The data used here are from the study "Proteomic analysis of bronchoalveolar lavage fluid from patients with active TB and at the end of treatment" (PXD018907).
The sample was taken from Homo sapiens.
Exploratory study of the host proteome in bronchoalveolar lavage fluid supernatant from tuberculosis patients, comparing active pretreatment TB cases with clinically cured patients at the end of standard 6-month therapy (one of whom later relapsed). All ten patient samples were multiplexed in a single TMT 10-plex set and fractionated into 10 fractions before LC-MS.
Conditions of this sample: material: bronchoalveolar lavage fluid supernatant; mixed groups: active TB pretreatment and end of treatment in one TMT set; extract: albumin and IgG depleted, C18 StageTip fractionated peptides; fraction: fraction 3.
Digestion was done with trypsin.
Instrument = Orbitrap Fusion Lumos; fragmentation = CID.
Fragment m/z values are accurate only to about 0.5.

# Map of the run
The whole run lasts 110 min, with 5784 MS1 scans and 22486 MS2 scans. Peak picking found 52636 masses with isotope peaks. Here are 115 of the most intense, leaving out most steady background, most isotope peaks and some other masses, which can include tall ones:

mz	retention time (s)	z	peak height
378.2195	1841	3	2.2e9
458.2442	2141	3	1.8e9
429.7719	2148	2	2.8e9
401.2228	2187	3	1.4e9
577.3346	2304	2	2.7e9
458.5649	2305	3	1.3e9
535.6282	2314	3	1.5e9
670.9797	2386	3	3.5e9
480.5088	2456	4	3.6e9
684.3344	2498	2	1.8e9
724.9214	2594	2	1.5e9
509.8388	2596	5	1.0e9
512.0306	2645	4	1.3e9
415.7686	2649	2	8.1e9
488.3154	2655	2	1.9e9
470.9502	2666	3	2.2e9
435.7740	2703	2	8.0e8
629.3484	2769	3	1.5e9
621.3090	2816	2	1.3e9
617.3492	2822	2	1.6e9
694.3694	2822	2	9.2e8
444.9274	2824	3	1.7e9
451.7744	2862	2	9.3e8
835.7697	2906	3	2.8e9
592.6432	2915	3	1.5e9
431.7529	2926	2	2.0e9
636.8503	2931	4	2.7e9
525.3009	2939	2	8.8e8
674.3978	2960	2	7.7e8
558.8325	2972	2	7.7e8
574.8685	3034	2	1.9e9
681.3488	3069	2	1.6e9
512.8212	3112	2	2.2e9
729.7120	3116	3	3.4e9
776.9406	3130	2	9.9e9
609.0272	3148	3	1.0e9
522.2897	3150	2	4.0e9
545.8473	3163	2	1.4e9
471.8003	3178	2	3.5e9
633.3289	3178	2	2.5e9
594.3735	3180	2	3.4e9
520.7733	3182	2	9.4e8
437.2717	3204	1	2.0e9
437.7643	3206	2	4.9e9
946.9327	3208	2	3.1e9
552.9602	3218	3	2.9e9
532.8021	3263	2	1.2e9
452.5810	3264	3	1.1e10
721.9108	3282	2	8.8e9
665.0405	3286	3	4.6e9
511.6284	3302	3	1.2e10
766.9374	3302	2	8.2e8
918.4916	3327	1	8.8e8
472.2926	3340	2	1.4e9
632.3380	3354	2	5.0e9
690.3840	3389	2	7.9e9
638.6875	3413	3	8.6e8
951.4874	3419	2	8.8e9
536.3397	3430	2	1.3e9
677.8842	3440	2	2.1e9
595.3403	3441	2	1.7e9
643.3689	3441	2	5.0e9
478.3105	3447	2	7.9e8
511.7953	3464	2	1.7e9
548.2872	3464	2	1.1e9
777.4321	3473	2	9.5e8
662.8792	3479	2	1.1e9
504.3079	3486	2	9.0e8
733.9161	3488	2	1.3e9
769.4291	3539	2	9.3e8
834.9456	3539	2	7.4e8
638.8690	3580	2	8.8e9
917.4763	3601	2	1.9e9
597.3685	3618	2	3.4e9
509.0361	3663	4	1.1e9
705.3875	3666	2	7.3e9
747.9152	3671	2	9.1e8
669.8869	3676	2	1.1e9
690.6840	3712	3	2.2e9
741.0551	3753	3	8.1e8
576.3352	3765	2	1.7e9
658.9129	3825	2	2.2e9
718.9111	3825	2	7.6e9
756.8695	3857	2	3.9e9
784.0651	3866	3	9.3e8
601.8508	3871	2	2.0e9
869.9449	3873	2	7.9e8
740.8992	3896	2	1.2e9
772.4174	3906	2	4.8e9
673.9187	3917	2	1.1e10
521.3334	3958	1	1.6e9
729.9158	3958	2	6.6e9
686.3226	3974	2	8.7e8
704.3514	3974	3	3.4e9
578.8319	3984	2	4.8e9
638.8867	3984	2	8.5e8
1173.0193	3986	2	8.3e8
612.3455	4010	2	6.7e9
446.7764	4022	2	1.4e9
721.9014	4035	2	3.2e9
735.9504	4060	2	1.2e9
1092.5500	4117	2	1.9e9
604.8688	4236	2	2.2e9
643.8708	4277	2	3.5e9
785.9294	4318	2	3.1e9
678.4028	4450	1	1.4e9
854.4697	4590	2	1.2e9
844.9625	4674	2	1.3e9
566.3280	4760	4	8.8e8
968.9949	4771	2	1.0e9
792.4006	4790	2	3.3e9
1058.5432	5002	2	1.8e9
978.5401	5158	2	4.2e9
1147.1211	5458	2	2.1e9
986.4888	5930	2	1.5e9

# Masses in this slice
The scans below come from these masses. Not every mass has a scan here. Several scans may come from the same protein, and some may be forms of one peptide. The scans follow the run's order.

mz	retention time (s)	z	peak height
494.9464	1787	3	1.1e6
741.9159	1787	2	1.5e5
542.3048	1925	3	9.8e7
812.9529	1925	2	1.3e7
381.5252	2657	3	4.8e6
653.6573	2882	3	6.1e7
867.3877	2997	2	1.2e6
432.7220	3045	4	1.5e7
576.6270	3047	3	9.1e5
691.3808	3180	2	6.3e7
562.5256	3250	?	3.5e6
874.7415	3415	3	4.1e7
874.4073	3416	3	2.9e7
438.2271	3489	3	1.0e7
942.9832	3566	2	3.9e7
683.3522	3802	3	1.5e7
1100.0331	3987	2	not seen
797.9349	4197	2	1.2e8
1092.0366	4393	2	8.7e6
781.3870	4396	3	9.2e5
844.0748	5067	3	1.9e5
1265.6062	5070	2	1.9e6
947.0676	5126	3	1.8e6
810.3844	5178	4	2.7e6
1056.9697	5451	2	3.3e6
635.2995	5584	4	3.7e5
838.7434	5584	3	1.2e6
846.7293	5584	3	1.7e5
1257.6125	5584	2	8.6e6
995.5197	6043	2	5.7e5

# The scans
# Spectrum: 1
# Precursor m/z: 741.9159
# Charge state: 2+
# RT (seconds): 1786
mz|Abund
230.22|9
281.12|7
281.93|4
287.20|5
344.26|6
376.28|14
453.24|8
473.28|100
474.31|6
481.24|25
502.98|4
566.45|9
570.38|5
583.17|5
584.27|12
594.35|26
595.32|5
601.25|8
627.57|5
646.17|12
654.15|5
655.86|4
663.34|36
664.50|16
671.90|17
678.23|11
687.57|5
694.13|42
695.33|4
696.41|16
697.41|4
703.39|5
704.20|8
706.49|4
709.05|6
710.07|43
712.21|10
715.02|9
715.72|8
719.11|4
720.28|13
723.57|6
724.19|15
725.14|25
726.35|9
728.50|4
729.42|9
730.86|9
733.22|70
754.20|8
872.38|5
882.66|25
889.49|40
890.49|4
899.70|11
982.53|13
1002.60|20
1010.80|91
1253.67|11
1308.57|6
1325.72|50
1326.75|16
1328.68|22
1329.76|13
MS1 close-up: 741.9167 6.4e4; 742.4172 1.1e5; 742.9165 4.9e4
Ions assigned: y1 376.28 | y2 473.28 | y3 601.25 | y4 729.42 | y5 889.49 | y6 1002.60 | y7++ 570.38 | b1 287.20 | b2 344.26 | b3 481.24 | b4 594.35 | y3-NH3 584.27 | y5-NH3 872.38 | a3 453.24 | a7 982.53 | precursor-H2O++ 733.22 | y2 13C 474.31 | b4 13C 595.32 | y5 13C 890.49
Rank 1: [TMT6plex]-GGHLC[Carbamidomethyl]QQPK[TMT6plex] (confidence 0.99)
From: Mucin-5B (MUC5B, Q9HC84)

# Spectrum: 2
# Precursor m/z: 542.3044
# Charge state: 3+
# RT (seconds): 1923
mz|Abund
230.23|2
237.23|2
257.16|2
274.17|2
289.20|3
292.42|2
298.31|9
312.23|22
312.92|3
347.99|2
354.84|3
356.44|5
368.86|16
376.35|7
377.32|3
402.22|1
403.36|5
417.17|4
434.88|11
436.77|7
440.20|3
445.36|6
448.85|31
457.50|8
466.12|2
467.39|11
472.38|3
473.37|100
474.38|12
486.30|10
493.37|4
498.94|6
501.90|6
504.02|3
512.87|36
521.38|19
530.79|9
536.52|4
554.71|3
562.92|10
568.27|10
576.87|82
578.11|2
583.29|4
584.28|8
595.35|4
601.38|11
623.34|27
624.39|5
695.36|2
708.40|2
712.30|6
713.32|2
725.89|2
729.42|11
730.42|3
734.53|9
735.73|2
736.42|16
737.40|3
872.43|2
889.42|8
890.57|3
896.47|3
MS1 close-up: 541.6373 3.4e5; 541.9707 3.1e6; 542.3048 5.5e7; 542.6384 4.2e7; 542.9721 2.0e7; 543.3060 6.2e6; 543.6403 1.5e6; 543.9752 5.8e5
Against scan 1, this peptide measures about 142.07 Da heavier. Shared peaks include scan 1's y1, y2, y3, y4 and y5. Moved by the same mass: scan 1's b2 to 486.30 (b4 here), b3 to 623.34 (b5 here), b4 to 736.42 (b6 here).
Ions assigned: y1 376.35 | y2 473.37 | y3 601.38 | y4 729.42 | y5 889.42 | y5++ 445.36 | y6++ 501.90 | b4 486.30 | b5 623.34 | b5++ 312.23 | b6 736.42 | b6++ 368.86 | b7 896.47 | b7++ 448.85 | b8++ 512.87 | b9++ 576.87 | y3-NH3 584.28 | y5-NH3 872.43 | b9-NH3++ or b9-H2O++ 568.27 | y2 13C 474.38 | b5 13C 624.39 | y4 13C 730.42 | b6 13C 737.40 | y5 13C 890.57
Rank 1: [TMT6plex]-AAGGHLC[Carbamidomethyl]QQPK[TMT6plex] (confidence 0.99)
From: Mucin-5B (MUC5B, Q9HC84)

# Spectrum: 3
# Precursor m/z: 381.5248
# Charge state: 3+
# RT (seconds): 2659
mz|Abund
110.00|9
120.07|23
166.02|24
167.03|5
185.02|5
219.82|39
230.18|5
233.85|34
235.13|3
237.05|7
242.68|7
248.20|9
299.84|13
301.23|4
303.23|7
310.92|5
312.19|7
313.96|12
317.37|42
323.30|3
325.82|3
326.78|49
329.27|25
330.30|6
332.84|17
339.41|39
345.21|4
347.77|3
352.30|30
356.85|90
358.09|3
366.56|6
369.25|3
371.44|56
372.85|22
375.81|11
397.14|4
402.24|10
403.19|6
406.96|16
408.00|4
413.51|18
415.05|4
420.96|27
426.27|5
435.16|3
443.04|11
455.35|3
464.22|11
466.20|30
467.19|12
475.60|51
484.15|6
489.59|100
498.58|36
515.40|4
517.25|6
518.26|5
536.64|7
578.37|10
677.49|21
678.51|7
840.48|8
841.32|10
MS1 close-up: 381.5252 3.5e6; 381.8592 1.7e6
Ions assigned: y1 166.02 | y2 303.23 | y3 402.24 | y4 517.25 | y5 677.49 | y5++ 339.41 | b1 329.27 | b2 466.20 | b2++ 233.85 | b3++ 313.96 | b4++ 371.44 | b5 840.48 | b5++ 420.96 | b6++ 489.59 | b6+++ 326.78 | a1 301.23 | precursor-H2O+++ 375.81 | imm. H 110.00 | imm. F 120.07 | b2 13C 467.19 | y5 13C 678.51
Rank 1: [TMT6plex]-VHC[Carbamidomethyl]DVHF (confidence 0.98)
From: Mucin-5B (MUC5B, Q9HC84)

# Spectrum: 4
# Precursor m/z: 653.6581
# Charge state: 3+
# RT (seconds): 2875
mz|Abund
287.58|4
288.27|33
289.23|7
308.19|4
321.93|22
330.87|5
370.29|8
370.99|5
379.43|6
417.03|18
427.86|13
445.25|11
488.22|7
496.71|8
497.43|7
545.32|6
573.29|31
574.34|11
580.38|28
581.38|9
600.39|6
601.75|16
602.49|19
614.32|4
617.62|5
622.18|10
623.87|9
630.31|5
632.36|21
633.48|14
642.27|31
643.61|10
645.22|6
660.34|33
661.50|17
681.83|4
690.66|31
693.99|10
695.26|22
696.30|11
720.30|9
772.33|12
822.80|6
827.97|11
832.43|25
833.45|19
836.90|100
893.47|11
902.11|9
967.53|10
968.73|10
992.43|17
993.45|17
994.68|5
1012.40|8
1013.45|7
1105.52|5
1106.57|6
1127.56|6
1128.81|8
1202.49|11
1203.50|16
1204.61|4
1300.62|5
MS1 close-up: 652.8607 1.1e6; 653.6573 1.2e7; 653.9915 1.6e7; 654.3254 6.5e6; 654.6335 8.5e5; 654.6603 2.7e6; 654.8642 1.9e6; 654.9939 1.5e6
Ions assigned: y2 288.27 | y4 580.38 | y5 695.26 | y6 832.43 | y7 992.43 | y7++ 496.71 | y8 1105.52 | y9 1202.49 | y9++ 601.75 | y11++ 693.99 | b2 445.25 | b3 573.29 | b4 660.34 | b7 967.53 | b8 1127.56 | b10++ 690.66 | b11++ 772.33 | b4-H2O 642.27 | b9-H2O++ 623.87 | a3 545.32 | a4 632.36 | b6++ or y10-H2O+++ 427.86 | b3 13C 574.34 | y4 13C 581.38 | b4 13C 661.50 | y5 13C 696.30
Rank 1: [TMT6plex]-SQQSPPLC[Carbamidomethyl]HDYELR (confidence 0.99)
From: Mucin-5B (MUC5B, Q9HC84)

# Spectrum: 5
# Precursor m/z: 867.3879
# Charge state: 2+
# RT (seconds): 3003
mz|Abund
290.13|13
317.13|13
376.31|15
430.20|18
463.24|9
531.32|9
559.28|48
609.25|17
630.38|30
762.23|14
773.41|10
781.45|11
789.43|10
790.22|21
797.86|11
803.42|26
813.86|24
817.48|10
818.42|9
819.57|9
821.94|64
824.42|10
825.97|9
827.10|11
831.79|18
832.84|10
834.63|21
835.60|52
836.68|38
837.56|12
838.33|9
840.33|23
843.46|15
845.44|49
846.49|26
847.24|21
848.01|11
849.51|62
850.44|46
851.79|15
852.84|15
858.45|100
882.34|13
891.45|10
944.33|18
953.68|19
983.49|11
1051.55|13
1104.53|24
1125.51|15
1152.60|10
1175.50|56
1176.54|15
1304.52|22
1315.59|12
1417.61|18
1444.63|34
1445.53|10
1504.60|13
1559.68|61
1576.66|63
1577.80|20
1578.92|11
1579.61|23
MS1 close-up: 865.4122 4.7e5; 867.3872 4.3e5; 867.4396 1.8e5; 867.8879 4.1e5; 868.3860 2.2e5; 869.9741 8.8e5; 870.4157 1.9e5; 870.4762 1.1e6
Ions assigned: y2 290.13 | y6 843.46 | y7 944.33 | y8 1104.53 | y9 1175.50 | y10 1304.52 | y11 1417.61 | b1 317.13 | b2 430.20 | b3 559.28 | b4 630.38 | b6 891.45 | b7 1051.55 | b8 1152.60 | b9 1315.59 | b10 1444.63 | b11 1559.68 | a3 531.32 | precursor-H2O++ 858.45 | y9 13C 1176.54 | b10 13C 1445.53
Rank 1: [TMT6plex]-SLEAC[Carbamidomethyl]TC[Carbamidomethyl]TYEDR (confidence 0.99)
From: Mucin-5B (MUC5B, Q9HC84)

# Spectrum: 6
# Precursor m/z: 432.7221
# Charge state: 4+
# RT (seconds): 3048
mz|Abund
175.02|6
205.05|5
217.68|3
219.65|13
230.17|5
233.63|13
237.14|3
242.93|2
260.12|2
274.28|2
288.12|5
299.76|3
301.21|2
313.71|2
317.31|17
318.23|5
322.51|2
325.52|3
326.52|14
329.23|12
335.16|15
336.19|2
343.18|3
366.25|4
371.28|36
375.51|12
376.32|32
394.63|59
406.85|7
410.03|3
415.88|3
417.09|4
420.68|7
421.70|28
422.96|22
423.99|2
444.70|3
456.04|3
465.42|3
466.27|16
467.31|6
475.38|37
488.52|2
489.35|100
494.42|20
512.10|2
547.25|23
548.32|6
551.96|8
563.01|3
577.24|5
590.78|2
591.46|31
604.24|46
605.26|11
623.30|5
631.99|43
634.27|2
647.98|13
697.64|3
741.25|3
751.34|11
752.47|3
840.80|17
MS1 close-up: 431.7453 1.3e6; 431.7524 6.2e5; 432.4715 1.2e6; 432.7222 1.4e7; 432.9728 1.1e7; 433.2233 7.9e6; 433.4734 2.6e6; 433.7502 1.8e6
Relative to scan 3, the neutral mass is about 585.31 Da heavier. Recurring here: that scan's b1, b2, b2++, b4++, b5++, b6++ and b6+++. Moved by the same mass, divided by the ion's charge: scan 3's y1 to 751.34 (y6 here), y5++ to 631.99 (y10++ here).
Ions assigned: y1 175.02 | y2 335.16 | y4 547.25 | y5 604.24 | y6 751.34 | y6++ 376.32 | y7++ 444.70 | y8++ 494.42 | y9++ 551.96 | y10++ 631.99 | y10+++ 421.70 | b1 329.23 | b2 466.27 | b2++ 233.63 | b4 741.25 | b4++ 371.28 | b5++ 420.68 | b6++ 489.35 | b6+++ 326.52 | b8++ 591.46 | b8+++ 394.63 | b9++ 647.98 | a1 301.21 | b2 13C 467.31 | y4 13C 548.32 | y5 13C 605.26 | y6 13C 752.47
Rank 1: [TMT6plex]-VHC[Carbamidomethyl]DVHFGLVC[Carbamidomethyl]R (confidence 0.99)
From: Mucin-5B (MUC5B, Q9HC84)

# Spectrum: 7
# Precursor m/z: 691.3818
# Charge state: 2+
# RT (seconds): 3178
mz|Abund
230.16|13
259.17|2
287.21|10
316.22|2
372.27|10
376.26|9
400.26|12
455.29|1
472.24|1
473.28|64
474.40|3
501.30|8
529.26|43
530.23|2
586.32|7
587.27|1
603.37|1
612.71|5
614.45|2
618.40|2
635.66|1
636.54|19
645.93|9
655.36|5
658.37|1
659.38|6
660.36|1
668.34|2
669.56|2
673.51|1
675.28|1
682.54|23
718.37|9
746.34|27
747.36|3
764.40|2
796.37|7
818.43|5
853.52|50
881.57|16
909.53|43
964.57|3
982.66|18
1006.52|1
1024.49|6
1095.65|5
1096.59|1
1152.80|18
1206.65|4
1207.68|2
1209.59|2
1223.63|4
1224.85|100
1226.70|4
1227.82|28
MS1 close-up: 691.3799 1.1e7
Ions assigned: y1 376.26 | y2 473.28 | y3 636.54 | y4 796.37 | y5 853.52 | y6 982.66 | y7 1095.65 | b1 287.21 | b2 400.26 | b3 529.26 | b4 586.32 | b5 746.34 | b6 909.53 | b7 1006.52 | y2-H2O 455.29 | y3-H2O 618.40 | y6-H2O 964.57 | a1 259.17 | a2 372.27 | a3 501.30 | a5 718.37 | precursor-H2O++ 682.54 | y2 13C 474.40 | b3 13C 530.23 | b4 13C 587.27 | b5 13C 747.36 | y7 13C 1096.59
Rank 1: [TMT6plex]-GLEGC[Carbamidomethyl]YPK[TMT6plex] (confidence 0.99)
From: Mucin-5B (MUC5B, Q9HC84) (or a close relative)

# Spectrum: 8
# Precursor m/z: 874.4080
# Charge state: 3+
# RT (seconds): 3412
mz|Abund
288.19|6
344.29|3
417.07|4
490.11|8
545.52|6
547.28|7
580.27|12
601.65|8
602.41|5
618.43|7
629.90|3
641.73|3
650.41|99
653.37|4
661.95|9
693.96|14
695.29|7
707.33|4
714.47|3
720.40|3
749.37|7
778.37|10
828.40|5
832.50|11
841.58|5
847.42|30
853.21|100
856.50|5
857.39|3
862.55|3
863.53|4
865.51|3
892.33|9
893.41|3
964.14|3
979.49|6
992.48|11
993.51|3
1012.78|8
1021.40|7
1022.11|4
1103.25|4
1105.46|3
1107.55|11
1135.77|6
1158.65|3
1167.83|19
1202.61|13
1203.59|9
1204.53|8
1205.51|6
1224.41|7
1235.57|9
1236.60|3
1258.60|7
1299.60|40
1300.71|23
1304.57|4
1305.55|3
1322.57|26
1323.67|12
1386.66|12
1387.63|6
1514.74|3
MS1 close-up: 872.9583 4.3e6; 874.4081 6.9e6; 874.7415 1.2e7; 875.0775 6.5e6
Relative to scan 4, the neutral mass is about 662.25 Da heavier. The peaks in common include scan 4's y2, y4, y5, y6, y7, y8, y9 and y11++. Shifted by that mass, divided by the ion's charge: that scan's b2 to 1107.55 (b8 here), b3 to 1235.57 (b9 here), b4 to 1322.57 (b10 here), b10++ to 1021.40 (b16++ here).
Ions assigned: y2 288.19 | y4 580.27 | y5 695.29 | y6 832.50 | y7 992.48 | y8 1105.46 | y9 1202.61 | y10 1299.60 | y10++ 650.41 | y11 1386.66 | y11++ 693.96 | y12 1514.74 | y14++ 865.51 | b3 547.28 | b4 707.33 | b5 778.37 | b6 892.33 | b7 979.49 | b8 1107.55 | b9 1235.57 | b10 1322.57 | b10++ 661.95 | b15++ 964.14 | b16++ 1021.40 | y14-H2O++ 856.50 | b10-H2O 1304.57 | b16-H2O++ or b16-NH3++ 1012.78 | b18++ or y19++ 1167.83 | b6 13C 893.41 | y7 13C 993.51 | y9 13C 1203.59 | b9 13C 1236.60 | y10 13C 1300.71 | b10 13C 1323.67 | y11 13C 1387.63
Rank 1: [TMT6plex]-GLM[Oxidation]C[Carbamidomethyl]ANSQQSPPLC[Carbamidomethyl]HDYELR (confidence 0.99)
From: Mucin-5B (MUC5B, Q9HC84)

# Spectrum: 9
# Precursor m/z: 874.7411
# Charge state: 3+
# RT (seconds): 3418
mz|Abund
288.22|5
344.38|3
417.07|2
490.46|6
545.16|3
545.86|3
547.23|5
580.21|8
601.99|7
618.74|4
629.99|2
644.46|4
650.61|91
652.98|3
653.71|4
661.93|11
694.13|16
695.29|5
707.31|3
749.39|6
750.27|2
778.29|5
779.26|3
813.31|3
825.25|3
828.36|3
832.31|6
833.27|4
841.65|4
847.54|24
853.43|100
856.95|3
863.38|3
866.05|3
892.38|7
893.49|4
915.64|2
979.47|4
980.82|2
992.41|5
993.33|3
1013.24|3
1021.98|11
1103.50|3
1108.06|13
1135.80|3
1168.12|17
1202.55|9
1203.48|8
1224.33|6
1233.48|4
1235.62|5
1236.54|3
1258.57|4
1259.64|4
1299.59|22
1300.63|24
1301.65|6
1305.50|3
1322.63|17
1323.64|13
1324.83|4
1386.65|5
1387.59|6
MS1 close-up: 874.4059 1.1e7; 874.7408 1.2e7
Ions assigned: y2 288.22 | y4 580.21 | y6 832.31 | y7 992.41 | y9 1202.55 | y10 1299.59 | y10++ 650.61 | y11 1386.65 | y11++ 694.13 | y19++ 1168.12 | b3 547.23 | b4 707.31 | b5 778.29 | b6 892.38 | b7 979.47 | b9 1235.62 | b10 1322.63 | b10++ 661.93 | b10-NH3 1305.50 | b5 13C 779.26 | y6 13C 833.27 | b6 13C 893.49 | y7 13C 993.33 | y9 13C 1203.48 | b9 13C 1236.54 | b10 13C 1323.64
Rank 1: [TMT6plex]-GLM[Oxidation]C[Carbamidomethyl]ANSQQSPPLC[Carbamidomethyl]HDYELR picked at isotope +1 (confidence 0.50) / [TMT6plex]-GLM[Oxidation]C[Carbamidomethyl]ANSQ[Deamidated]QSPPLC[Carbamidomethyl]HDYELR (confidence 0.20) / [TMT6plex]-GLM[Oxidation]C[Carbamidomethyl]ANSQQ[Deamidated]SPPLC[Carbamidomethyl]HDYELR (confidence 0.20)
From: Mucin-5B (MUC5B, Q9HC84)

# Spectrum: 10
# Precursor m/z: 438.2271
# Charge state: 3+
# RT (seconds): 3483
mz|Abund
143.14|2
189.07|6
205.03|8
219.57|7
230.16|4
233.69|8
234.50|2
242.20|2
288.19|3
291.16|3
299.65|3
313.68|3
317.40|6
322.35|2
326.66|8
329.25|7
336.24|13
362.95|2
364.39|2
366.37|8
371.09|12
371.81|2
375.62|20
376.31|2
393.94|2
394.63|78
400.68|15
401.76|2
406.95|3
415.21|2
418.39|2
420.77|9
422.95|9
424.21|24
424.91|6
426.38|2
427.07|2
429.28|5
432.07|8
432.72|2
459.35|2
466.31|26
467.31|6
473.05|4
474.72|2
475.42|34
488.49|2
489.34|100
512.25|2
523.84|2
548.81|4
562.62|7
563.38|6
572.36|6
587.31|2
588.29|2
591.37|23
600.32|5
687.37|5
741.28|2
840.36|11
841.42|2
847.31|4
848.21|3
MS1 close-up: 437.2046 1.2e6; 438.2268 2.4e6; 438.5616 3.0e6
Relative to scan 3, the neutral mass is about 170.11 Da heavier. Recurring here: that scan's b1, b2, b2++, b3++, b4++, b5, b5++ and b6++. Shifted by that mass, divided by the ion's charge: that scan's y1 to 336.24 (y3 here), y3 to 572.36 (y5 here), y4 to 687.37 (y6 here), y5 to 847.31 (y7 here), y5++ to 424.21 (y7++ here).
Ions assigned: y2 189.07 | y3 336.24 | y5 572.36 | y6 687.37 | y7 847.31 | y7++ 424.21 | b1 329.25 | b2 466.31 | b2++ 233.69 | b3++ 313.68 | b4 741.28 | b4++ 371.09 | b5 840.36 | b5++ 420.77 | b6++ 489.34 | b7+++ 375.62 | b8++ 591.37 | b8+++ 394.63 | b2 13C 467.31 | b5 13C 841.42 | y7 13C 848.21
Rank 1: [TMT6plex]-VHC[Carbamidomethyl]DVHFGL (confidence 0.99)
From: Mucin-5B (MUC5B, Q9HC84)

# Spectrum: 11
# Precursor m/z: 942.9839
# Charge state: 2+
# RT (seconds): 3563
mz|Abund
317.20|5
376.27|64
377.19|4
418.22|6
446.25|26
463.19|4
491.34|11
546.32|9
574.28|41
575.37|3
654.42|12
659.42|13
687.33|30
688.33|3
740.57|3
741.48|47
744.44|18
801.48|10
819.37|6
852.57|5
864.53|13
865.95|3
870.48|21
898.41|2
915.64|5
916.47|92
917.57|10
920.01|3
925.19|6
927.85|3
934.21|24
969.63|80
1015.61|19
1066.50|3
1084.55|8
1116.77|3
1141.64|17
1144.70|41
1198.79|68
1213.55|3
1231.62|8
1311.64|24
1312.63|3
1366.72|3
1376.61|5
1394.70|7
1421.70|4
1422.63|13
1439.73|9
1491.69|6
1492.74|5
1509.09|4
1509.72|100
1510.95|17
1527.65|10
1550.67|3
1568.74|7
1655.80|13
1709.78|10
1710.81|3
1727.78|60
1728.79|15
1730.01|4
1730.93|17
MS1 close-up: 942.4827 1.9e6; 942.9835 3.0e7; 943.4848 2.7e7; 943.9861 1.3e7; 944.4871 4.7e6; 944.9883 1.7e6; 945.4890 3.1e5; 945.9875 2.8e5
Ions assigned: y1 376.27 | y2 491.34 | y3 654.42 | y4 741.48 | y5 870.48 | y6 969.63 | y7 1084.55 | y8 1141.64 | y9 1198.79 | y10 1311.64 | y11 1439.73 | y12 1568.74 | b1 317.20 | b2 446.25 | b3 574.28 | b4 687.33 | b5 744.44 | b6 801.48 | b7 916.47 | b8 1015.61 | b9 1144.70 | b10 1231.62 | b11 1394.70 | b12 1509.72 | y5-H2O 852.57 | y7-H2O 1066.50 | y11-H2O 1421.70 | y11-NH3 1422.63 | y12-H2O 1550.67 | b7-H2O 898.41 | b10-H2O 1213.55 | b11-H2O 1376.61 | b12-H2O 1491.69 | a2 418.22 | a3 546.32 | a4 659.42 | a11 1366.72 | precursor-H2O++ 934.21 | y1 13C 377.19 | b3 13C 575.37 | b4 13C 688.33 | b7 13C 917.57 | y10 13C 1312.63
Rank 1: [TMT6plex]-SEQLGGDVESYDK[TMT6plex] (confidence 0.99)
From: Mucin-5B (MUC5B, Q9HC84)

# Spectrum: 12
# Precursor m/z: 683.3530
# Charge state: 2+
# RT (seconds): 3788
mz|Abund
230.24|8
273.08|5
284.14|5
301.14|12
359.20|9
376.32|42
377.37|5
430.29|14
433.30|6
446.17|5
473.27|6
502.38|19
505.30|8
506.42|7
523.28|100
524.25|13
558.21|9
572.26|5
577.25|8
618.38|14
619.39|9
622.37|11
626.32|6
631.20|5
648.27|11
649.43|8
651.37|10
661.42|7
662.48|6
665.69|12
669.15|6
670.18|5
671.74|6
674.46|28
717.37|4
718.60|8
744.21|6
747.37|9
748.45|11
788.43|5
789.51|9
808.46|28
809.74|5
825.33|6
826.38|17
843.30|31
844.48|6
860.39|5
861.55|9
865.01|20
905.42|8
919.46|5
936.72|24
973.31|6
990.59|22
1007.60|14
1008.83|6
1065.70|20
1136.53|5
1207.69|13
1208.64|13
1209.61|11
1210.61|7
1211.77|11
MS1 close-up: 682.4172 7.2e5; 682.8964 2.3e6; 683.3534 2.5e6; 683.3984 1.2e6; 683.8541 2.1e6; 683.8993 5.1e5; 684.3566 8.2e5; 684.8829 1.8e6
Ions assigned: y1 376.32 | y2 523.28 | y3 622.37 | y5 808.46 | y6 936.72 | y7 1065.70 | y8++ 626.32 | b2 301.14 | b3 430.29 | b4 558.21 | b6 744.21 | b7 843.30 | b8 990.59 | y1-NH3 359.20 | y2-H2O 505.30 | y4-H2O 661.42 | y6-NH3 919.46 | b2-NH3 284.14 | b5-H2O 669.15 | b7-H2O 825.33 | b7-NH3 826.38 | b8-NH3 973.31 | a2 273.08 | precursor-H2O++ 674.46 | y1 13C 377.37 | y2 13C 524.25 | b7 13C 844.48
Rank 1: NWEQEGVFK[TMT6plex] (confidence 0.99)
From: Mucin-5B (MUC5B, Q9HC84)

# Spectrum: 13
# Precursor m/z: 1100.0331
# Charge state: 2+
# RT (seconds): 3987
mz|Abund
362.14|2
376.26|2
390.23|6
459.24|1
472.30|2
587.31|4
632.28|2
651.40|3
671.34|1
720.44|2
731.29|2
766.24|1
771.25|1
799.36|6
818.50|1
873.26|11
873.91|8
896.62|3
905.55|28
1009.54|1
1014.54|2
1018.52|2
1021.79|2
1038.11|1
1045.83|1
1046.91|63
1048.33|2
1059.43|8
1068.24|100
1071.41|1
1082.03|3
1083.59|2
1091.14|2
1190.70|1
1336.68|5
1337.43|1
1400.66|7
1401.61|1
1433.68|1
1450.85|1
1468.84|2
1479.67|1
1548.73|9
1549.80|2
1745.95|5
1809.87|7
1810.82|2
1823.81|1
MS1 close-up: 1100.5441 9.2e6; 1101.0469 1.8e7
Ions assigned: y1 376.26 | y3 651.40 | y9 1400.66 | y13 1809.87 | y13++ 905.55 | b1 390.23 | b4 671.34 | b5 799.36 | b10 1433.68 | b11 1548.73 | b13 1823.81 | a2 459.24 | precursor-H2O++ 1091.14 | y9 13C 1401.61 | b11 13C 1549.80 | y13 13C 1810.82
Rank 1: [TMT6plex]-C[Carbamidomethyl]PPSQPFFNEDQM[Oxidation]K[TMT6plex] (confidence 0.99)
From: Mucin-5B (MUC5B, Q9HC84)

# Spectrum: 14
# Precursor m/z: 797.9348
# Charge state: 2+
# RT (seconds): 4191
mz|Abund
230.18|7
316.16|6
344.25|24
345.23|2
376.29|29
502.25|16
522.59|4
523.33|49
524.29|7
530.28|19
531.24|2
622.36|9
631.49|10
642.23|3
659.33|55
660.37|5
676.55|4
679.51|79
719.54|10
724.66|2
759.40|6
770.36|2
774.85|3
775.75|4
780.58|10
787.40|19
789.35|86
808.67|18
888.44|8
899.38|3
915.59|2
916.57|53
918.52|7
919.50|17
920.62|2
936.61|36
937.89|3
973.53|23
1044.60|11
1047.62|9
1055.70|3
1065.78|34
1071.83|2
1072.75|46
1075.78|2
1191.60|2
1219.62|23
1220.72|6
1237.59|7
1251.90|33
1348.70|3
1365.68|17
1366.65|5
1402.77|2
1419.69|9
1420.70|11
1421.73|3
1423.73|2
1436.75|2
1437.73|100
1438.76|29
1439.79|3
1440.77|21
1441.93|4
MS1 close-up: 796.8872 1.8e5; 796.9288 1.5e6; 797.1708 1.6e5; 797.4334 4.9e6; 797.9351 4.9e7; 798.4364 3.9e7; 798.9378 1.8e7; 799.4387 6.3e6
Compared with scan 12, this peptide measures about 229.16 Da heavier. The peaks in common include scan 12's y1, y2, y3, y5, y6 and y7. Shifted by that mass: scan 12's b2 to 530.28, b3 to 659.33, b4 to 787.40, b6 to 973.53, b7 to 1072.75.
Ions assigned: y1 376.29 | y2 523.33 | y3 622.36 | y4 679.51 | y5 808.67 | y6 936.61 | y7 1065.78 | y8 1251.90 | b1 344.25 | b2 530.28 | b3 659.33 | b4 787.40 | b5 916.57 | b6 973.53 | b7 1072.75 | b8 1219.62 | y6-H2O 918.52 | y6-NH3 919.50 | y7-H2O 1047.62 | b3-NH3 642.23 | b4-NH3 770.36 | b5-NH3 899.38 | b7-NH3 1055.70 | a1 316.16 | a2 502.25 | a3 631.49 | a4 759.40 | a5 888.44 | a7 1044.60 | a8 1191.60 | precursor-H2O++ 789.35 | y2 13C 524.29 | b2 13C 531.24 | b3 13C 660.37 | y6-NH3 13C 920.62 | b8 13C 1220.72
Rank 1: [TMT6plex]-NWEQEGVFK[TMT6plex] (confidence 0.99)
From: Mucin-5B (MUC5B, Q9HC84)

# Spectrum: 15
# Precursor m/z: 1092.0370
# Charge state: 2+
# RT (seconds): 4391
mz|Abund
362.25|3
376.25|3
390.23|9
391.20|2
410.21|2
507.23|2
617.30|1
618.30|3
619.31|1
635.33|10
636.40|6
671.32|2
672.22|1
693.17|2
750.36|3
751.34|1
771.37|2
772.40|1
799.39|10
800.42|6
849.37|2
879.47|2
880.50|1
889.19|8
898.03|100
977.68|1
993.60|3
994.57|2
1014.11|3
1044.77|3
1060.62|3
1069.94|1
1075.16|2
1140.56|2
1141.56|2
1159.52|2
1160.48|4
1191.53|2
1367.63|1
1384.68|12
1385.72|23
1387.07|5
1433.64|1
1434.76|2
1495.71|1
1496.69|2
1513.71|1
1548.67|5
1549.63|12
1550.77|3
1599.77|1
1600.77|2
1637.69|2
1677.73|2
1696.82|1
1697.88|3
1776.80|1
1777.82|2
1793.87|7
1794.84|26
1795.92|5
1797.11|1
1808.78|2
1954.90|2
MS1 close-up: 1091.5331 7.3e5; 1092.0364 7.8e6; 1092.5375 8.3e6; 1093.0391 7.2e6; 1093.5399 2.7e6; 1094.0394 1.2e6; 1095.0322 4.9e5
Compared with scan 13, the neutral mass is about 15.99 Da lighter. The peaks in common include that scan's b1, b4, b5, b10, b11 and y1. Moved by the same mass: scan 13's y3 to 635.33, y9 to 1384.68, y13 to 1793.87.
Ions assigned: y1 376.25 | y3 635.33 | y4 750.36 | y6 993.60 | y7 1140.56 | y9 1384.68 | y13 1793.87 | b1 390.23 | b4 671.32 | b5 799.39 | b10 1433.64 | b11 1548.67 | y3-NH3 618.30 | a1 362.25 | a5 771.37 | b1 13C 391.20 | y3-NH3 13C 619.31 | y3 13C 636.40 | b4 13C 672.22 | y4 13C 751.34 | y6 13C 994.57 | y7 13C 1141.56
Rank 1: [TMT6plex]-C[Carbamidomethyl]PPSQPFFNEDQMK[TMT6plex] (confidence 0.99)
From: Mucin-5B (MUC5B, Q9HC84)

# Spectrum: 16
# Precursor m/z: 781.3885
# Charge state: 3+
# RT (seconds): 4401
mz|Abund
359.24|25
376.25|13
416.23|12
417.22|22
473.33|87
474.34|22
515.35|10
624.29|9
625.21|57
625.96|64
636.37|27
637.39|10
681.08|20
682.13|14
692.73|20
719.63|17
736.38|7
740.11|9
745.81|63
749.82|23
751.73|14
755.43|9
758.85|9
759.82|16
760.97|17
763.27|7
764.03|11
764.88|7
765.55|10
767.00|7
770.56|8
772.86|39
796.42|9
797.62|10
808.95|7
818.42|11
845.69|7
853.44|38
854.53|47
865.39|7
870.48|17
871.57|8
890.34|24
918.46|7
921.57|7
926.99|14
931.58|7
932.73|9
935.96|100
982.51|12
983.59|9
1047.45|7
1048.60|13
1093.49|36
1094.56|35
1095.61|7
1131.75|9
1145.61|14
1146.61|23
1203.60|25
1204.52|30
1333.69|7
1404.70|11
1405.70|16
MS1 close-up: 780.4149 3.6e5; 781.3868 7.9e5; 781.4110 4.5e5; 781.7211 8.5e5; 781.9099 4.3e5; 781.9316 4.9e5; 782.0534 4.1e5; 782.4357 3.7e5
Compared with scan 7, the neutral mass is about 960.39 Da heavier. Recurring here: that scan's y1, y2, y3, y4, y5 and y6.
Ions assigned: y1 376.25 | y2 473.33 | y3 636.37 | y4 796.42 | y5 853.44 | y6 982.51 | y9++ 625.21 | y13++ 845.69 | b8 865.39 | b10 1093.49 | b12++ 624.29 | b13++ 681.08 | b14++ 745.81 | y1-NH3 359.24 | b14-H2O++ 736.38 | y2 13C 474.34 | y3 13C 637.39 | y6 13C 983.59
Rank 1: NPSGHC[Carbamidomethyl]LVDLPGLEGC[Carbamidomethyl]YPK[TMT6plex] (confidence 0.99)
From: Mucin-5B (MUC5B, Q9HC84)

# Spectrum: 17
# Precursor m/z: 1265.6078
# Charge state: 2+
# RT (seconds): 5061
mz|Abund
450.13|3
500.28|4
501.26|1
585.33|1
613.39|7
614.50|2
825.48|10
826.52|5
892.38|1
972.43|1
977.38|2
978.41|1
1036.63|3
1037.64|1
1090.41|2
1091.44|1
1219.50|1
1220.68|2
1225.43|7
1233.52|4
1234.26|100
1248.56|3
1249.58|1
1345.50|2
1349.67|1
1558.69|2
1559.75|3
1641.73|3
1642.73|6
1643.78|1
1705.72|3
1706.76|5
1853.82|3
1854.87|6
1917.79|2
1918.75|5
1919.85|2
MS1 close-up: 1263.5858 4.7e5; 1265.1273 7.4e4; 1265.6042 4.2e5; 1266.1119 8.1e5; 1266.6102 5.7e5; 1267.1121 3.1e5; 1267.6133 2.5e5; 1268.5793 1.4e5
Ions assigned: y3 450.13 | y8 977.38 | y9 1090.41 | y13 1558.69 | y14 1705.72 | b3 500.28 | b4 613.39 | b6 825.48 | b7 972.43 | b3 13C 501.26 | b4 13C 614.50 | b6 13C 826.52 | y8 13C 978.41 | y9 13C 1091.44
Rank 1: [TMT6plex]-AAQLPDM[Oxidation]PLEELGQQVDC[Carbamidomethyl]DR (confidence 0.90)
From: Mucin-5B (MUC5B, Q9HC84)

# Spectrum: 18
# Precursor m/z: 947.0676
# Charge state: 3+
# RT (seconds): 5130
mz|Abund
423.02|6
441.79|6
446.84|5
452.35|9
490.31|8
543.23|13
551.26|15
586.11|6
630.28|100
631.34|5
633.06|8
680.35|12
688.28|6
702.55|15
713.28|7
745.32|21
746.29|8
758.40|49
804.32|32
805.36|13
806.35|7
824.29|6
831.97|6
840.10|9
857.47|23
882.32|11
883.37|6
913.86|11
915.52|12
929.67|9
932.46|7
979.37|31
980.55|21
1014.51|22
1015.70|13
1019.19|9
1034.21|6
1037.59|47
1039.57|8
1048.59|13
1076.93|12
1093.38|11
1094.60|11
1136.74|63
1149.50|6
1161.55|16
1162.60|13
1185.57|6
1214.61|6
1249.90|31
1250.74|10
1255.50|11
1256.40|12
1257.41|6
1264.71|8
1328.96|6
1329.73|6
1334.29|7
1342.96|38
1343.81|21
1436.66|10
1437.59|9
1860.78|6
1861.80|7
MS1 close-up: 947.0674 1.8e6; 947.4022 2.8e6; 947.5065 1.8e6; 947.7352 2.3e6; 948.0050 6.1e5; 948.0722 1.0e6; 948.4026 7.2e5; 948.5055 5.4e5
Ions assigned: y5 688.28 | y6 745.32 | y7 882.32 | y7++ 441.79 | y8 979.37 | y8++ 490.31 | y9 1093.38 | y10 1256.40 | y11++ 702.55 | y13++ 840.10 | b3 543.23 | b5 804.32 | b7 1014.51 | b8 1161.55 | b10 1436.66 | b13 1860.78 | b16++ 1076.93 | b19++ 1249.90 | b20++ 1342.96 | y6 13C 746.29 | b5 13C 805.36 | y8 13C 980.55 | b7 13C 1015.70 | b8 13C 1162.60 | y10 13C 1257.41 | b10 13C 1437.59 | b13 13C 1861.80
Rank 1: [TMT6plex]-TPDTC[Carbamidomethyl]PLFC[Carbamidomethyl]DFYNPHGGC[Carbamidomethyl]EWH (confidence 0.99)
From: Mucin-5B (MUC5B, Q9HC84)

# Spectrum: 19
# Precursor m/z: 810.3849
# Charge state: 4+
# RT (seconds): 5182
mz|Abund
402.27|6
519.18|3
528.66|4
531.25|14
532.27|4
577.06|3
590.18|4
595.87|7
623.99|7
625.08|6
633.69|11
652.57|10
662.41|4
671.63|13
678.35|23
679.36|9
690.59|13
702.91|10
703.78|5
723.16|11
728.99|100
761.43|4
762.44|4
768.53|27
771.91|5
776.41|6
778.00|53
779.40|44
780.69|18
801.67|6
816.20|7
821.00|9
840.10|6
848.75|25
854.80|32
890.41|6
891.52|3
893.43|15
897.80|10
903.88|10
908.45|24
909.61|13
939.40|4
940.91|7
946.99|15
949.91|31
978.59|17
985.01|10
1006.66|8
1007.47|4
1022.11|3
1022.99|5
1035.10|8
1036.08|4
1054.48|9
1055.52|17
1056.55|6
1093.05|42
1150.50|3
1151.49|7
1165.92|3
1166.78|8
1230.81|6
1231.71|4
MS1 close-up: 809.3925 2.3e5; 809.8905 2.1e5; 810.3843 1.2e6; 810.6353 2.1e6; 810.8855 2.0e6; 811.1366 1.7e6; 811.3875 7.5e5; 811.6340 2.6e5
Ions assigned: y3 402.27 | y4 531.25 | y5 678.35 | y6 779.40 | y7 908.45 | y8 1055.52 | y21++ 1150.50 | b4 776.41 | b5 939.40 | b6 1054.48 | b9++ 702.91 | b14++ 949.91 | b15+++ 652.57 | b16++ 1006.66 | b17++ 1035.10 | b17+++ 690.59 | b19+++ 778.00 | b20++ 1230.81 | b20+++ 821.00 | b21+++ 854.80 | y6-H2O 761.43 | y7-H2O 890.41 | b16+++ or y12++ 671.63 | b18+++ or y20+++ 728.99 | y4 13C 532.27 | y5 13C 679.36 | y7 13C 909.61 | y8 13C 1056.55
Rank 1: [TMT6plex]-WSSWYN[Deamidated]GHRPEPGLGGGDFETFENLR (confidence 0.98)
From: Mucin-5B (MUC5B, Q9HC84)

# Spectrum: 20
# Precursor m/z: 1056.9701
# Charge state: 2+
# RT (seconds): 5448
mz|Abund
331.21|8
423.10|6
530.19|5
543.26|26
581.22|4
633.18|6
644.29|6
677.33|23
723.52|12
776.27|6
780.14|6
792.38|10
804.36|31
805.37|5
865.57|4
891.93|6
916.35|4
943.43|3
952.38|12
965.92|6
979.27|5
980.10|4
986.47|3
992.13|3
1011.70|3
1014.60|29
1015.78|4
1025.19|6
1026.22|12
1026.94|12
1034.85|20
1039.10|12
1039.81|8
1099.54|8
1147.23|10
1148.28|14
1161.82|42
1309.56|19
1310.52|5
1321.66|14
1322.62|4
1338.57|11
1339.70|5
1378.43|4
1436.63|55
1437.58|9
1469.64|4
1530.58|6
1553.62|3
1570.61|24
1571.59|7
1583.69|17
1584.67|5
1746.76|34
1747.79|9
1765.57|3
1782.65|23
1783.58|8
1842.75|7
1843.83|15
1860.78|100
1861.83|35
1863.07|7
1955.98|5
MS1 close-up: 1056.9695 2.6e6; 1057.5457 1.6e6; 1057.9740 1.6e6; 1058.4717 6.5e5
Relative to scan 18, the neutral mass is about 726.26 Da lighter. Shared peaks include scan 18's b3, b5, b7, b10 and b13. Moved by the same mass: that scan's y10 to 530.19 (y4 here).
Ions assigned: y4 530.19 | y5 677.33 | y6 792.38 | y7 952.38 | y8 1099.54 | y10 1309.56 | y11 1469.64 | y12 1570.61 | y14 1782.65 | y14++ 891.93 | b1 331.21 | b3 543.26 | b4 644.29 | b5 804.36 | b7 1014.60 | b9 1321.66 | b10 1436.63 | b11 1583.69 | b12 1746.76 | b13 1860.78 | y12-NH3 1553.62 | b13-H2O 1842.75 | b13-NH3 1843.83 | a5 776.27 | a7 986.47 | b5 13C 805.37 | b7 13C 1015.78 | y10 13C 1310.52 | b9 13C 1322.62 | b10 13C 1437.58 | y12 13C 1571.59 | b11 13C 1584.67 | b12 13C 1747.79 | y14 13C 1783.58 | b13 13C 1861.83
Rank 1: [TMT6plex]-TPDTC[Carbamidomethyl]PLFC[Carbamidomethyl]DFYNPH (confidence 0.99)
From: Mucin-5B (MUC5B, Q9HC84)

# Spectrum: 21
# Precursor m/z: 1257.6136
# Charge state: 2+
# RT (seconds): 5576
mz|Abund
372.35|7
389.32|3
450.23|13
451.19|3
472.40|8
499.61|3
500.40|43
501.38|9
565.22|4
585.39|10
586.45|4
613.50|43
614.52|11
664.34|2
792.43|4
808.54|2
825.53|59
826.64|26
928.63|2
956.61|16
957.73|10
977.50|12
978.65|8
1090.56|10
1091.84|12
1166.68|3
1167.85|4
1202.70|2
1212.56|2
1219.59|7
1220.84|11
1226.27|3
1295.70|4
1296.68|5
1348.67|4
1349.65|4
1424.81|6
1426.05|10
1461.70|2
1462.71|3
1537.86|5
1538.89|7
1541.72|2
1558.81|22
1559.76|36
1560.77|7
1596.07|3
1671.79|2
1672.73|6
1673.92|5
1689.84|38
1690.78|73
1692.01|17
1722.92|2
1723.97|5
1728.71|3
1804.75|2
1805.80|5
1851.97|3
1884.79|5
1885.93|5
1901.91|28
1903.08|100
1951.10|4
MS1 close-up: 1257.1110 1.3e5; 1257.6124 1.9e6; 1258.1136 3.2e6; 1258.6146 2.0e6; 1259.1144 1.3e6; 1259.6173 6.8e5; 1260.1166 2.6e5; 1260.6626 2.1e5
Compared with scan 17, the neutral mass is about 15.99 Da lighter. Shared peaks include that scan's b3, b4, b6, y3, y8, y9 and y13. Moved by the same mass: scan 17's b7 to 956.61, y14 to 1689.84.
Ions assigned: y3 450.23 | y4 565.22 | y5 664.34 | y6 792.43 | y8 977.50 | y9 1090.56 | y10 1219.59 | y11 1348.67 | y12 1461.70 | y13 1558.81 | y14 1689.84 | y15 1804.75 | y16 1901.91 | b2 372.35 | b3 500.40 | b4 613.50 | b6 825.53 | b7 956.61 | b9 1166.68 | b10 1295.70 | b11 1424.81 | b12 1537.86 | b14 1722.92 | y10-NH3 1202.70 | y13-NH3 1541.72 | y14-H2O 1671.79 | y14-NH3 1672.73 | y16-NH3 1884.79 | b6-NH3 808.54 | a3 472.40 | a4 585.39 | a7 928.63 | y3 13C 451.19 | b3 13C 501.38 | b4 13C 614.52 | b6 13C 826.64 | b7 13C 957.73 | y8 13C 978.65 | y14-NH3 13C 1673.92 | y16-NH3 13C 1885.93
Rank 1: [TMT6plex]-AAQLPDMPLEELGQQVDC[Carbamidomethyl]DR (confidence 0.99)
From: Mucin-5B (MUC5B, Q9HC84)

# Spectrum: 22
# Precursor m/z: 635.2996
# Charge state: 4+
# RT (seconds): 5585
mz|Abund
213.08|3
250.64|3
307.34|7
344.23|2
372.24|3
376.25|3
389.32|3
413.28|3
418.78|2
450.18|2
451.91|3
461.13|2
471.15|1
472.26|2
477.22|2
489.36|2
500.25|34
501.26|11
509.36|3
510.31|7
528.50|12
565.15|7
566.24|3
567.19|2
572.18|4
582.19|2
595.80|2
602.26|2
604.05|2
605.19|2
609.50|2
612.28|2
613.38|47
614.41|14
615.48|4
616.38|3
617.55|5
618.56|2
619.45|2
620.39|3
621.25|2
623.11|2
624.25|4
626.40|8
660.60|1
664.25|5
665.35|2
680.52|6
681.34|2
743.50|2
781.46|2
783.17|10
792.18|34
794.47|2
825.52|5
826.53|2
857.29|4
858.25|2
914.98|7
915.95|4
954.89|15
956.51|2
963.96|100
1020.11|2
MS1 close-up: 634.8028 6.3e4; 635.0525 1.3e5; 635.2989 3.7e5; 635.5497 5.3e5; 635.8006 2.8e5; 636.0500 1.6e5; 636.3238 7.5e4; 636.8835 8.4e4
Compared with scan 21, this peptide measures about 23.96 Da heavier. Shared peaks include scan 21's b2, b3, b4, b6, b7, y4 and y5.
Ions assigned: y4 565.15 | y5 664.25 | y12++ 743.50 | y14++ 857.29 | y15++ 914.98 | b2 372.24 | b3 500.25 | b4 613.38 | b6 825.52 | b7 956.51 | a2 344.23 | y13-H2O++ or y13-NH3++ 783.17 | y6 or y13++ 792.18 | y16-NH3++ or y16-H2O++ 954.89 | b3 13C 501.26 | y4 13C 566.24 | b4 13C 614.41 | y5 13C 665.35 | b6 13C 826.53
Rank 1: [TMT6plex]-AAQLPDMPLEELGQQVDC[Carbamidomethyl]DR plus an aluminium ion in place of three protons (+23.958 Da), site not determined (confidence 0.90)
From: Mucin-5B (MUC5B, Q9HC84)

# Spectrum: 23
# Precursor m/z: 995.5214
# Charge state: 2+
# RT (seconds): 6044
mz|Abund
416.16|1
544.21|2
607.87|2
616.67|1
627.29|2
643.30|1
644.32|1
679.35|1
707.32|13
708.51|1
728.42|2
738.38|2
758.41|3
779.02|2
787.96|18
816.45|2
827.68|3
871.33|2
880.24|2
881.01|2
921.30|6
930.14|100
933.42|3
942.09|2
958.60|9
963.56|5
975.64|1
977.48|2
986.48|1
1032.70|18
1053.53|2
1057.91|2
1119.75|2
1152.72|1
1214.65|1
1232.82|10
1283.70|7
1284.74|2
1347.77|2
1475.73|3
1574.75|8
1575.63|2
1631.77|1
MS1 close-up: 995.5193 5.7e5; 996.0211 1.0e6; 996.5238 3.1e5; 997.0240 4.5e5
Ions assigned: y7 758.41 | y9 958.60 | y12 1283.70 | b4 707.32 | b6 933.42 | b7 1032.70 | b8 1119.75 | b9 1232.82 | b10 1347.77 | b11 1475.73 | b12 1574.75 | b4 13C 708.51 | y12 13C 1284.74 | b12 13C 1575.63
Rank 1: [TMT6plex]-AENYPEVSIDQVGQVL (confidence 0.99)
From: Mucin-5B (MUC5B, Q9HC84)

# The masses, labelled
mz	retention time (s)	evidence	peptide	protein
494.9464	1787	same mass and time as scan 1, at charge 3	[TMT6plex]-GGHLC[Carbamidomethyl]QQPK[TMT6plex]	MUC5B
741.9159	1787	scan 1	[TMT6plex]-GGHLC[Carbamidomethyl]QQPK[TMT6plex]	MUC5B
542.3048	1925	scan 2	[TMT6plex]-AAGGHLC[Carbamidomethyl]QQPK[TMT6plex]	MUC5B
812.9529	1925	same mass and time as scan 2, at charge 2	[TMT6plex]-AAGGHLC[Carbamidomethyl]QQPK[TMT6plex]	MUC5B
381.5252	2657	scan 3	[TMT6plex]-VHC[Carbamidomethyl]DVHF	MUC5B
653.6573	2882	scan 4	[TMT6plex]-SQQSPPLC[Carbamidomethyl]HDYELR	MUC5B
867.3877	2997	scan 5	[TMT6plex]-SLEAC[Carbamidomethyl]TC[Carbamidomethyl]TYEDR	MUC5B
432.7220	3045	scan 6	[TMT6plex]-VHC[Carbamidomethyl]DVHFGLVC[Carbamidomethyl]R	MUC5B
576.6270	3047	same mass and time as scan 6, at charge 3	[TMT6plex]-VHC[Carbamidomethyl]DVHFGLVC[Carbamidomethyl]R	MUC5B
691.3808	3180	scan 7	[TMT6plex]-GLEGC[Carbamidomethyl]YPK[TMT6plex]	MUC5B (or a close relative)
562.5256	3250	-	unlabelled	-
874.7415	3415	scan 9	[TMT6plex]-GLM[Oxidation]C[Carbamidomethyl]ANSQQSPPLC[Carbamidomethyl]HDYELR picked at isotope +1 (uncertain)	MUC5B
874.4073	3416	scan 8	[TMT6plex]-GLM[Oxidation]C[Carbamidomethyl]ANSQQSPPLC[Carbamidomethyl]HDYELR	MUC5B
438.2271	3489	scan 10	[TMT6plex]-VHC[Carbamidomethyl]DVHFGL	MUC5B
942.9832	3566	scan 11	[TMT6plex]-SEQLGGDVESYDK[TMT6plex]	MUC5B
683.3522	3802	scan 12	NWEQEGVFK[TMT6plex]	MUC5B
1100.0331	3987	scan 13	[TMT6plex]-C[Carbamidomethyl]PPSQPFFNEDQM[Oxidation]K[TMT6plex]	MUC5B
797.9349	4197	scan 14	[TMT6plex]-NWEQEGVFK[TMT6plex]	MUC5B
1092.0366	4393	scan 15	[TMT6plex]-C[Carbamidomethyl]PPSQPFFNEDQMK[TMT6plex]	MUC5B
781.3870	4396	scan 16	NPSGHC[Carbamidomethyl]LVDLPGLEGC[Carbamidomethyl]YPK[TMT6plex]	MUC5B
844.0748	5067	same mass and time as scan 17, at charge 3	[TMT6plex]-AAQLPDM[Oxidation]PLEELGQQVDC[Carbamidomethyl]DR	MUC5B
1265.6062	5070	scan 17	[TMT6plex]-AAQLPDM[Oxidation]PLEELGQQVDC[Carbamidomethyl]DR	MUC5B
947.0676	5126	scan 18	[TMT6plex]-TPDTC[Carbamidomethyl]PLFC[Carbamidomethyl]DFYNPHGGC[Carbamidomethyl]EWH	MUC5B
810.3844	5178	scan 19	[TMT6plex]-WSSWYN[Deamidated]GHRPEPGLGGGDFETFENLR	MUC5B
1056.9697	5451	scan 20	[TMT6plex]-TPDTC[Carbamidomethyl]PLFC[Carbamidomethyl]DFYNPH	MUC5B
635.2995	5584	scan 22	[TMT6plex]-AAQLPDMPLEELGQQVDC[Carbamidomethyl]DR plus an aluminium ion in place of three protons (+23.958 Da), site not determined	MUC5B
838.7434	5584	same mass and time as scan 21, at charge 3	[TMT6plex]-AAQLPDMPLEELGQQVDC[Carbamidomethyl]DR	MUC5B
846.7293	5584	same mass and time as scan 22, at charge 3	[TMT6plex]-AAQLPDMPLEELGQQVDC[Carbamidomethyl]DR and an aluminium ion in place of three protons (+23.958 Da), position not fixed by the fragments	MUC5B
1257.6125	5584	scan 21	[TMT6plex]-AAQLPDMPLEELGQQVDC[Carbamidomethyl]DR	MUC5B
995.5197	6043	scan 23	[TMT6plex]-AENYPEVSIDQVGQVL	MUC5B

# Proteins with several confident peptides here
- Scans 1, 2, 3, 4, 5, 6, 7, 8, 9, 10, 11, 12, 13, 14, 15, 16, 17, 18, 19, 20, 21, 22 and 23: 18 peptides of Mucin-5B (MUC5B, Q9HC84). These scans cover residues 1147-1167, 1181-1213, 1255-1266, 1340-1365, 1382-1401, 1404-1423, 1520-1532, 1535-1545, 1566-1586 and 1832-1847 of its 5762 residues. 1 of the peptides could also come from a close relative.